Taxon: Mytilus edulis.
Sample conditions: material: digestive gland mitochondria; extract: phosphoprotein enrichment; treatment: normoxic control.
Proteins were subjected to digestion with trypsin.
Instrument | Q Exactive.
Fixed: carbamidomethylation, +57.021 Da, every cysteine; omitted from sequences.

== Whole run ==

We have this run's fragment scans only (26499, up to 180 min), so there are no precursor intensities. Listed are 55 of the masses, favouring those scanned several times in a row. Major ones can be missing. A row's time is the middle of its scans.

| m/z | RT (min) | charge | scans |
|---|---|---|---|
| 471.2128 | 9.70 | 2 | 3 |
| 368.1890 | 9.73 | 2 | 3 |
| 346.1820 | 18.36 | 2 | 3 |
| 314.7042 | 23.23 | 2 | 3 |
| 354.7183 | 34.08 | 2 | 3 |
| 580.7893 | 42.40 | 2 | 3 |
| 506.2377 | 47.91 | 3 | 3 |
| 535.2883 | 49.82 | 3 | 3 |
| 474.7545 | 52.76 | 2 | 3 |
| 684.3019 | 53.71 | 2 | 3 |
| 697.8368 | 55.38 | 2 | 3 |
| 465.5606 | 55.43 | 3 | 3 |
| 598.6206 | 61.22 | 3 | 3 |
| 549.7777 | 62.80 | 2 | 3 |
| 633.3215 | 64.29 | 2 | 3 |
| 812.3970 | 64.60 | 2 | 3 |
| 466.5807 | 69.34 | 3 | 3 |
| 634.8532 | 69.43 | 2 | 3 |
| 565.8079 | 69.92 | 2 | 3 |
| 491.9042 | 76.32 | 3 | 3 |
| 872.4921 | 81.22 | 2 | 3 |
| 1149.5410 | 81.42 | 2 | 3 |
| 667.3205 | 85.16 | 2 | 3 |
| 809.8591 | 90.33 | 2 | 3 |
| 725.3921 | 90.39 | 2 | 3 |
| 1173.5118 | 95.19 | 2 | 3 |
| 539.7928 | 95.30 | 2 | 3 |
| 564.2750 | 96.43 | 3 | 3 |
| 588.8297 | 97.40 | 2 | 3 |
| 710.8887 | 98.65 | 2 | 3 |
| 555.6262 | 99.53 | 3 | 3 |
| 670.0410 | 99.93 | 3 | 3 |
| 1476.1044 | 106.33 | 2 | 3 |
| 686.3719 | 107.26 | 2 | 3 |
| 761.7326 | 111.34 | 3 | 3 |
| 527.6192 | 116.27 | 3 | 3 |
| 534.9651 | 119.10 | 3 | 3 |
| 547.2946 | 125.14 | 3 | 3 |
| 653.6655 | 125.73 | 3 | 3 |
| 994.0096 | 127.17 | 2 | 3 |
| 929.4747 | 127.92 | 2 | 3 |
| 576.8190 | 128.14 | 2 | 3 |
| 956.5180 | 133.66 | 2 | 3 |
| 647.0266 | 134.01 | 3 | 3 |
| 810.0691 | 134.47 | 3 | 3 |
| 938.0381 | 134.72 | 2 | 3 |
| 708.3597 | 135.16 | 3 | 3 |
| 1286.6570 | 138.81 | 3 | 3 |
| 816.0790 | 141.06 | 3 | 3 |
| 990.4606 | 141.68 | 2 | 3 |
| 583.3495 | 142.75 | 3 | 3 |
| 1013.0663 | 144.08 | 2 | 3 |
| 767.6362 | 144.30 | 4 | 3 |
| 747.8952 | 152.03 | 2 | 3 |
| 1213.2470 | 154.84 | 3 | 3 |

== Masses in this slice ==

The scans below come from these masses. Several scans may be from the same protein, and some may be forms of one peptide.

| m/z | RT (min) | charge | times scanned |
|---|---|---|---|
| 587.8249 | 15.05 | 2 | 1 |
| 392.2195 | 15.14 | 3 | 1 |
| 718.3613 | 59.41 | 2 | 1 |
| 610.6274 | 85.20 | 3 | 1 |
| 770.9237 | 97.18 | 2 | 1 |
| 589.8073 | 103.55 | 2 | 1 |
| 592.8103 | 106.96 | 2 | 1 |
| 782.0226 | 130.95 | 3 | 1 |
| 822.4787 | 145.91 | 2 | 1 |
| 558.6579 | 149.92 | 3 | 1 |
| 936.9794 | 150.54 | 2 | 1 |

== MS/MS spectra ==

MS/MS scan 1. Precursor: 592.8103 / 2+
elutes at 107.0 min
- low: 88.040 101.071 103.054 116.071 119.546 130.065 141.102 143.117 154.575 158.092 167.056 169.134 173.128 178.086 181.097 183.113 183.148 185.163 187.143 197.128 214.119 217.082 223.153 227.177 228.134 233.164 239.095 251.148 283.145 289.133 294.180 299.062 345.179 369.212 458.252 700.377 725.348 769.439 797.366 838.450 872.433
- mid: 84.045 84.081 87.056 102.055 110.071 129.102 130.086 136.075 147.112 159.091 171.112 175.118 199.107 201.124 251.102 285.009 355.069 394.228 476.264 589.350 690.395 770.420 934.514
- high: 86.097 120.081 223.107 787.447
Best candidate: SYFPTLGLMR
Probability: 99%
Other contenders: none found
Protein: Cytochrome b-c1 complex subunit 7 (C3S6, B6CMN2)
Fragment matches: 86.097 [imm. L/I] | 120.081 [imm. F] | 136.075 [imm. Y] | 143.117 [LG-CO internal] | 158.092 [y(1)-NH3] | 171.112 [LG internal] | 175.118 [y(1)] | 181.097 [PT-H2O internal] | 199.107 [PT internal] | 223.107 [a(2)] | 251.102 [b(2)] | 289.133 [y(2)-NH3] | 369.212 [PTLG internal] | 394.228 [y(7)(2+)] | 458.252 [y(4)-H2O] | 476.264 [y(4)] | 589.350 [y(5)] | 690.395 [y(6)] | 769.439 [y(7)-H2O] | 770.420 [y(7)-NH3] | 787.447 [y(7)] | 934.514 [y(8)]

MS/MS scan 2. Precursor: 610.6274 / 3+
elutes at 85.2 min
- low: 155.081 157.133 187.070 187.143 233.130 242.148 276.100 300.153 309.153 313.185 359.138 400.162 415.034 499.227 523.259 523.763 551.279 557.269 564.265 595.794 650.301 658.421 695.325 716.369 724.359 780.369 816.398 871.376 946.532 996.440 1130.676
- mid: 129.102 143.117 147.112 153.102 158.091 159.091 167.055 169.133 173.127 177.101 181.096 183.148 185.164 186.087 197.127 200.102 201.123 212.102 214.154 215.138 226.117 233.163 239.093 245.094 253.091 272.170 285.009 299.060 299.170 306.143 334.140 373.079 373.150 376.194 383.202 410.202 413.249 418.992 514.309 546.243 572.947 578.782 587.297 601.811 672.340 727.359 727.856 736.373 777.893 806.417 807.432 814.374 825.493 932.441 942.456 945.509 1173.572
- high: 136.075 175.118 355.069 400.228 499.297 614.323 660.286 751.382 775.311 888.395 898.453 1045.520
Best candidate: GGPM[Oxidation]QGLQFFHDVPGAR
Probability: 99%
Other contenders: none found
Protein: Diacylglycerol kinase (MEDL_44632, A0A8S3TDQ1)
Fragment matches: 158.091 [y(1)-NH3] | 175.118 [y(1)] | 212.102 [b(3)] | 226.117 [PGA internal] | 299.170 [QGL internal] | 359.138 [b(4)] | 373.150 [PM[Oxidation]Q internal] | 376.194 [y(7)(2+)] | 383.202 [y(4)-NH3] | 400.162 [FHD internal] | 400.228 [y(4)] | 499.227 [FHDV internal] | 499.297 [y(5)] | 523.259 [y(9)(2+)] | 523.763 [y(9)(2+) M+1] | 578.782 [y(10)-NH3(2+)] | 587.297 [y(10)(2+)] | 614.323 [y(6)] | 672.340 [y(12)(2+)] | 727.359 [y(13)-H2O(2+)] | 727.856 [y(13)-NH3(2+)] | 736.373 [y(13)(2+)] | 751.382 [y(7)] | 898.453 [y(8)] | 1045.520 [y(9)] | 1173.572 [y(10)]

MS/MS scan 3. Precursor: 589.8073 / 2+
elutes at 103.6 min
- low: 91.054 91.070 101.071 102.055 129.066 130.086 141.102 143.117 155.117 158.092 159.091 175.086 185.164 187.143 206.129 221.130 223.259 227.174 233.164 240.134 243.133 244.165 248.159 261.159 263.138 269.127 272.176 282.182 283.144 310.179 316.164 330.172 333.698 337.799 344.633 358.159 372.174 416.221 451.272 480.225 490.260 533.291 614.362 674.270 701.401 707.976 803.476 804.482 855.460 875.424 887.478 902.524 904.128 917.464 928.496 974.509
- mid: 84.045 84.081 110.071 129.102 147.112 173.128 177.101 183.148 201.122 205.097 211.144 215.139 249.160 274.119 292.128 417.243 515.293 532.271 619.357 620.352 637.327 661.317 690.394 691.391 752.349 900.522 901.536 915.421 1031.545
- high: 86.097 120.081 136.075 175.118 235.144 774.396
Best candidate: FGSLLEDIER
Probability: 99%
Other contenders: none found
Protein: DNAH (MEDL_730, A0A8S3PPL8)
Fragment matches: 84.045 [imm. E-H2O] | 86.097 [imm. L/I] | 102.055 [imm. E] | 120.081 [imm. F] | 158.092 [y(1)-NH3] | 175.118 [y(1)] | 177.101 [a(2)] | 205.097 [b(2)] | 274.119 [b(3)-H2O] | 292.128 [b(3)] | 358.159 [LED internal] | 417.243 [y(3)] | 532.271 [y(4)] | 661.317 [y(5)] | 774.396 [y(6)] | 887.478 [y(7)] | 974.509 [y(8)] | 1031.545 [y(9)]

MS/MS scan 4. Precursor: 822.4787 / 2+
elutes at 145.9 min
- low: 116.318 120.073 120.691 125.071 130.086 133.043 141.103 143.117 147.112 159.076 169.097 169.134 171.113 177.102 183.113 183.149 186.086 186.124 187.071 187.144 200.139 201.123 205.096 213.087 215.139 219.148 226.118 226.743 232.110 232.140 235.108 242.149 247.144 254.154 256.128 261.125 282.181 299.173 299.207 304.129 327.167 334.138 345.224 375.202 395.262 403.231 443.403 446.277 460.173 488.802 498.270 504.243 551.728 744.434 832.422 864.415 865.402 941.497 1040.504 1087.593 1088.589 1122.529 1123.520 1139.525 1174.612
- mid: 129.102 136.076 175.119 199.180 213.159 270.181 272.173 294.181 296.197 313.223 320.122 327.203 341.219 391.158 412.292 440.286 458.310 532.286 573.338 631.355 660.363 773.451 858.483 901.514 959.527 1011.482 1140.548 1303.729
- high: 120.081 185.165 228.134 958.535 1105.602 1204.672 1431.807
Best candidate: LVGAVVFGQLSDILGR
Probability: 99%
Other contenders: none found
Protein: SLC22A4_5 (MEDL_52730, A0A8S3UDB3)
Fragment matches: 120.081 [imm. F] | 143.117 [AV-CO internal] | 171.113 [AV internal] | 175.119 [y(1)] | 177.102 [FG-CO internal] | 183.113 [LS-H2O internal] | 185.165 [a(2)] | 186.086 [GQ internal] | 201.123 [LS internal] | 205.096 [FG internal] | 213.159 [b(2)] | 219.148 [VF-CO internal] | 228.134 [VGA internal] | 232.140 [y(2)] | 242.149 [QL internal] | 247.144 [VF internal] | 270.181 [b(3)] | 299.173 [GQL internal] | 313.223 [a(4)] | 327.203 [VGAV internal] | 341.219 [b(4)] | 345.224 [y(3)] | 403.231 [VVFG internal] | 412.292 [a(5)] | 440.286 [b(5)] | 458.310 [y(4)] | 573.338 [y(5)] | 660.363 [y(6)] | 773.451 [y(7)] | 901.514 [y(8)] | 941.497 [y(9)-NH3] | 958.535 [y(9)] | 1087.593 [y(10)-H2O] | 1088.589 [y(10)-NH3] | 1105.602 [y(10)] | 1204.672 [y(11)] | 1303.729 [y(12)] | 1431.807 [y(14)]

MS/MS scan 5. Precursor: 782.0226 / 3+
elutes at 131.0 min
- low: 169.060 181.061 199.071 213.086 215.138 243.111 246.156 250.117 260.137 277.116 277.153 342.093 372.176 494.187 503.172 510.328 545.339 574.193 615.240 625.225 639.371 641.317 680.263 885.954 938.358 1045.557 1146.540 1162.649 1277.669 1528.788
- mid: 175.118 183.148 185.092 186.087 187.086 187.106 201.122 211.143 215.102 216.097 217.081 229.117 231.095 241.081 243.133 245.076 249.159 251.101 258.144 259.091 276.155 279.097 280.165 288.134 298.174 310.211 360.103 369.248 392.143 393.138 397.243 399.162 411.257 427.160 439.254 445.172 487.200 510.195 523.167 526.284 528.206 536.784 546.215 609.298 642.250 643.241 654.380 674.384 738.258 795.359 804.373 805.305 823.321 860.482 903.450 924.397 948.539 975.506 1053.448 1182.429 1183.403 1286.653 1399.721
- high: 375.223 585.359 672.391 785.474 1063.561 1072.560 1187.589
Best candidate: EEWTNYDEDVDYLSPIVEK
Probability: 99%
Other contenders: none found
Protein: Cytochrome b-c1 complex subunit 7 (C3S6, B6CMN2)
Fragment matches: 231.095 [a(2)] | 241.081 [b(2)-H2O] | 258.144 [y(2)-H2O] | 259.091 [b(2)] | 276.155 [y(2)] | 280.165 [LSP-H2O internal] | 298.174 [LSP internal] | 310.211 [PIV internal] | 342.093 [DED-H2O internal] | 360.103 [DED internal] | 375.223 [y(3)] | 393.138 [NYD internal] | 397.243 [SPIV internal] | 411.257 [LSPI internal] | 427.160 [b(3)-H2O] | 439.254 [PIVE internal] | 445.172 [b(3)] | 494.187 [TNYD internal] | 523.167 [YDED internal] | 528.206 [b(4)-H2O] | 546.215 [b(4)] | 585.359 [y(5)] | 642.250 [b(5)-H2O] | 643.241 [b(5)-NH3] | 654.380 [y(6)-H2O] | 672.391 [y(6)] | 785.474 [y(7)] | 805.305 [b(6)-H2O] | 823.321 [b(6)] | 938.358 [b(7)] | 948.539 [y(8)] | 1045.557 [y(9)-H2O] | 1063.561 [y(9)] | 1162.649 [y(10)] | 1182.429 [b(9)] | 1277.669 [y(11)]

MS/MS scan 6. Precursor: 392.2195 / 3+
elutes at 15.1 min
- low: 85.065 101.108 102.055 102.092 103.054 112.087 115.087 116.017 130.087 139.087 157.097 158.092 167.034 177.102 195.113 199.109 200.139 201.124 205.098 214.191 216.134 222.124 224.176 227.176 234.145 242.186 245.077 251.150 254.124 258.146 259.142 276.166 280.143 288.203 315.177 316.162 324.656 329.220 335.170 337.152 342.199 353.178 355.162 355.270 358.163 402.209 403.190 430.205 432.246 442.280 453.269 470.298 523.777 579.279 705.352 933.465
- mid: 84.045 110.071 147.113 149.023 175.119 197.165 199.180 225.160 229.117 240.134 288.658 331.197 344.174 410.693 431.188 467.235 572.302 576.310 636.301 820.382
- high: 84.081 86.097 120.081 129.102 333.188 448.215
Best candidate: KILDEKN[Deamidated]GTR
Probability: 99%
Other contenders: none found
Protein: Cytochrome b-c1 complex subunit 7 (C3S6, B6CMN2)
Fragment matches: 84.045 [imm. E-H2O] | 84.081 [imm. K-NH3] | 86.097 [imm. L/I] | 101.108 [a(1)] | 102.055 [imm. E] | 112.087 [imm. R-NH3] | 158.092 [y(1)-NH3] | 175.119 [y(1)] | 214.191 [a(2)] | 224.176 [b(2)-H2O] | 225.160 [b(2)-NH3] | 242.186 [b(2)] | 259.142 [y(2)-NH3] | 276.166 [y(2)] | 280.143 [y(5)-NH3(2+)] | 288.658 [y(5)(2+)] | 315.177 [y(3)-H2O] | 316.162 [y(3)-NH3] | 333.188 [y(3)] | 342.199 [ILD internal] | 344.174 [y(6)-H2O(2+)] | 353.178 [y(6)(2+)] | 355.270 [b(3)] | 358.163 [LDE internal] | 410.693 [y(7)(2+)] | 430.205 [y(4)-H2O] | 431.188 [y(4)-NH3] | 448.215 [y(4)] | 453.269 [b(4)-NH3] | 467.235 [y(8)(2+)] | 470.298 [b(4)] | 523.777 [y(9)(2+)] | 576.310 [y(5)] | 705.352 [y(6)] | 820.382 [y(7)] | 933.465 [y(8)]

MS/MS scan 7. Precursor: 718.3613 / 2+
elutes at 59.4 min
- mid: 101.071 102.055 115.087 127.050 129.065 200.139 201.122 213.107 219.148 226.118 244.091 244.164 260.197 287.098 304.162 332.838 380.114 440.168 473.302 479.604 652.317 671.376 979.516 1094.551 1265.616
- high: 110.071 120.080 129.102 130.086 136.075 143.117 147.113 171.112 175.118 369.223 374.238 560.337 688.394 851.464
Best candidate: GIGNDQYQSVNIK
Probability: 99%
Other contenders: none found
Protein: Uncharacterized protein (MEDL_39815, A0A8S3T0C5)
Fragment matches: 101.071 [imm. Q] | 129.102 [y(1)-H2O] | 130.086 [y(1)-NH3] | 136.075 [imm. Y] | 143.117 [a(2)] | 147.113 [y(1)] | 171.112 [b(2)] | 200.139 [a(3)] | 244.091 [DQ internal] | 260.197 [y(2)] | 287.098 [GND internal] | 374.238 [y(3)] | 473.302 [y(4)] | 560.337 [y(5)] | 671.376 [y(6)-NH3] | 688.394 [y(6)] | 851.464 [y(7)] | 979.516 [y(8)] | 1094.551 [y(9)] | 1265.616 [y(11)]

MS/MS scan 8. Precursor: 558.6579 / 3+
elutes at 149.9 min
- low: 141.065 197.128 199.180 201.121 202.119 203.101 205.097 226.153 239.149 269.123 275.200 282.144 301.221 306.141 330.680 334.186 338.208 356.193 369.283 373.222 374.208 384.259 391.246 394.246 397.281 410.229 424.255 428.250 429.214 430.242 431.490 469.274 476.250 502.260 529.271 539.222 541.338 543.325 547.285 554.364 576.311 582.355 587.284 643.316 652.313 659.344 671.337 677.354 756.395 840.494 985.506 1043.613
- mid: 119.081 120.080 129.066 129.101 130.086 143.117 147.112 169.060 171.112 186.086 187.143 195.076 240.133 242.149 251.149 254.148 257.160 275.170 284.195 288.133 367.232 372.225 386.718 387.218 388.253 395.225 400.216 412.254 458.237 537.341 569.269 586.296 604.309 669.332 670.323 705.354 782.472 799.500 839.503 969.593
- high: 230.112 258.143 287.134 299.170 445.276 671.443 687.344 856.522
Best candidate: TQGIFGTIGQLLGLQK
Probability: 99%
Other contenders: none found
Protein: Cytochrome b-c1 complex subunit 7 (C3S6, B6CMN2)
Fragment matches: 120.080 [imm. F] | 129.101 [y(1)-H2O] | 130.086 [y(1)-NH3] | 143.117 [GI-CO internal] | 147.112 [y(1)] | 171.112 [GI internal] | 186.086 [QG internal] | 202.119 [a(2)] | 205.097 [FG internal] | 230.112 [b(2)] | 242.149 [QL internal] | 257.160 [y(2)-H2O] | 258.143 [y(2)-NH3] | 269.123 [b(3)-H2O] | 275.170 [y(2)] | 284.195 [LLG internal] | 287.134 [b(3)] | 288.133 [FGT-H2O internal] | 299.170 [QGI internal] | 306.141 [FGT internal] | 372.225 [a(4)] | 388.253 [y(3)] | 397.281 [LLGL internal] | 400.216 [b(4)] | 412.254 [IGQL internal] | 428.250 [y(4)-NH3] | 445.276 [y(4)] | 529.271 [b(5)-H2O] | 547.285 [b(5)] | 576.311 [a(6)] | 586.296 [b(6)-H2O] | 587.284 [b(6)-NH3] | 604.309 [b(6)] | 671.443 [y(6)] | 677.354 [a(7)] | 687.344 [b(7)-H2O] | 705.354 [b(7)] | 782.472 [y(7)-NH3] | 799.500 [y(7)] | 839.503 [y(8)-NH3] | 856.522 [y(8)] | 985.506 [b(10)-H2O]

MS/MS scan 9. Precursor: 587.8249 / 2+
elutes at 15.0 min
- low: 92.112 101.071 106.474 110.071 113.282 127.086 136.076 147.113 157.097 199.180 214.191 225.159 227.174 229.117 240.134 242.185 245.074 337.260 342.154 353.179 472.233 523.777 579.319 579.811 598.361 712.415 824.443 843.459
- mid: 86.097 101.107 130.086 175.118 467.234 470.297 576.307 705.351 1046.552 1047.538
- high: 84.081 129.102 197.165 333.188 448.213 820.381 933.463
Same neutral mass as scan 6, at another charge and at about the same time. The peaks in common include that scan's y(4), y(5), y(6), y(6)(2+), y(7), y(8), y(8)(2+) and y(9)(2+).
Best candidate: KILDEKN[Deamidated]GTR
Probability: 99%
Other contenders: none found
Protein: Cytochrome b-c1 complex subunit 7 (C3S6, B6CMN2)
Fragment matches: 84.081 [imm. K-NH3] | 86.097 [imm. L/I] | 101.107 [a(1)] | 175.118 [y(1)] | 199.180 [IL-CO internal] | 214.191 [a(2)] | 225.159 [b(2)-NH3] | 227.174 [IL internal] | 229.117 [LD internal] | 242.185 [b(2)] | 333.188 [y(3)] | 337.260 [b(3)-H2O] | 353.179 [y(6)(2+)] | 448.213 [y(4)] | 467.234 [y(8)(2+)] | 470.297 [b(4)] | 523.777 [y(9)(2+)] | 576.307 [y(5)] | 579.319 [p-NH3(2+)] | 705.351 [y(6)] | 820.381 [y(7)] | 824.443 [b(7)-H2O] | 933.463 [y(8)] | 1046.552 [y(9)]

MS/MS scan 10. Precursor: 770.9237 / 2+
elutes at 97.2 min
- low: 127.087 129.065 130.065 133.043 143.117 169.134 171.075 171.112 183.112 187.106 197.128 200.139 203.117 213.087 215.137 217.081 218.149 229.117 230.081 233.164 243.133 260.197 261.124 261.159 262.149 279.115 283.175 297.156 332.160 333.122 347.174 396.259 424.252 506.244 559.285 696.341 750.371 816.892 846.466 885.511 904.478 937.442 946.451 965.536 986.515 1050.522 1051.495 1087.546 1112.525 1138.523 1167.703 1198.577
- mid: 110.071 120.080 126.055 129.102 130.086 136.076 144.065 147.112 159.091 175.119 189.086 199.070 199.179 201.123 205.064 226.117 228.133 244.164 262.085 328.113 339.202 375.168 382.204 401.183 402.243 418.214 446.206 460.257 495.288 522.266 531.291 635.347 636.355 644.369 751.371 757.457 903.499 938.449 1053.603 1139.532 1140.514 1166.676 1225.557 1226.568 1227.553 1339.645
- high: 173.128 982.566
Best candidate: IGGM[Oxidation]LAPQILELNR
Probability: 90%
Other contenders: none found
Protein: SLC22A4_5 (MEDL_52730, A0A8S3UDB3)
Fragment matches: 143.117 [a(2)] | 171.112 [b(2)] | 175.119 [y(1)] | 200.139 [a(3)] | 228.133 [b(3)] | 262.085 [GGM[Oxidation] internal] | 297.156 [APQ internal] | 332.160 [M[Oxidation]LA internal] | 339.202 [PQI internal] | 347.174 [a(4)] | 375.168 [b(4)] | 402.243 [y(3)] | 424.252 [b(5)-CH4SO] | 495.288 [b(6)-CH4SO] | 531.291 [y(4)] | 559.285 [b(6)] | 644.369 [y(5)] | 757.457 [y(6)] | 885.511 [y(7)] | 965.536 [y(8)-NH3] | 982.566 [y(8)] | 1053.603 [y(9)] | 1166.676 [y(10)]

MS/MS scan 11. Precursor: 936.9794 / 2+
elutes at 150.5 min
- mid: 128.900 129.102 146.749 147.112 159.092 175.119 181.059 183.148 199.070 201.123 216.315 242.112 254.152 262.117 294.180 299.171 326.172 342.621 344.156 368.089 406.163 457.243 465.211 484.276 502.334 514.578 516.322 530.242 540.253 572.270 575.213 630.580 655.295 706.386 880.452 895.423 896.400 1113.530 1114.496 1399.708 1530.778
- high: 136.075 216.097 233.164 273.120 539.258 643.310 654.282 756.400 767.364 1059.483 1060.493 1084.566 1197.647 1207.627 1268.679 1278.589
Best candidate: NTGAFNAISQILADYFK
Probability: 99%
Other contenders: none found
Protein: DAGL (MEDL_4408, A0A8S3Q1J7)
Fragment matches: 129.102 [y(1)-H2O] | 136.075 [imm. Y] | 147.112 [y(1)] | 199.070 [b(2)-NH3] | 216.097 [b(2)] | 273.120 [b(3)] | 294.180 [y(2)] | 299.171 [NAI internal] | 344.156 [b(4)] | 457.243 [y(3)] | 572.270 [y(4)] | 643.310 [y(5)] | 756.400 [y(6)] | 1084.566 [y(9)] | 1197.647 [y(10)] | 1268.679 [y(11)]

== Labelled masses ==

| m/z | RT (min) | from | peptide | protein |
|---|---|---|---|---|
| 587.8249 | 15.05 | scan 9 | KILDEKN[Deamidated]GTR | C3S6 |
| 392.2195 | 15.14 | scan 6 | KILDEKN[Deamidated]GTR | C3S6 |
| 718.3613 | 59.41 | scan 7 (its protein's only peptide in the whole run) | GIGNDQYQSVNIK | Uncharacterized protein (A0A8S3T0C5) (rests on one peptide) |
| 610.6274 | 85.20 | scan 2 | GGPM[Oxidation]QGLQFFHDVPGAR | Diacylglycerol kinase (A0A8S3TDQ1) |
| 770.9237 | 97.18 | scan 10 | IGGM[Oxidation]LAPQILELNR | SLC22A4_5 (A0A8S3UDB3) |
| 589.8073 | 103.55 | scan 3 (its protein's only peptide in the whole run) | FGSLLEDIER | DNAH (A0A8S3PPL8) (rests on one peptide) |
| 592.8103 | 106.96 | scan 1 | SYFPTLGLMR | C3S6 |
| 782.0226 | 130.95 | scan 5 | EEWTNYDEDVDYLSPIVEK | C3S6 |
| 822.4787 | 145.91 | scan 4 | LVGAVVFGQLSDILGR | SLC22A4_5 (A0A8S3UDB3) |
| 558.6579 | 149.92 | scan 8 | TQGIFGTIGQLLGLQK | C3S6 |
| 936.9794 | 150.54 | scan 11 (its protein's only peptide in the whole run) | NTGAFNAISQILADYFK | DAGL (A0A8S3Q1J7) (rests on one peptide) |

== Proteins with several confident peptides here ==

- Scans 1, 5, 6, 8 and 9: 4 peptides of Cytochrome b-c1 complex subunit 7 (C3S6, B6CMN2). These scans cover residues 19-28, 73-91, 100-109 and 111-126 of its 130 residues.
- Scans 4 and 10: 2 peptides of SLC22A4_5 (MEDL_52730, A0A8S3UDB3). These scans cover residues 153-168 and 470-483 of its 554 residues.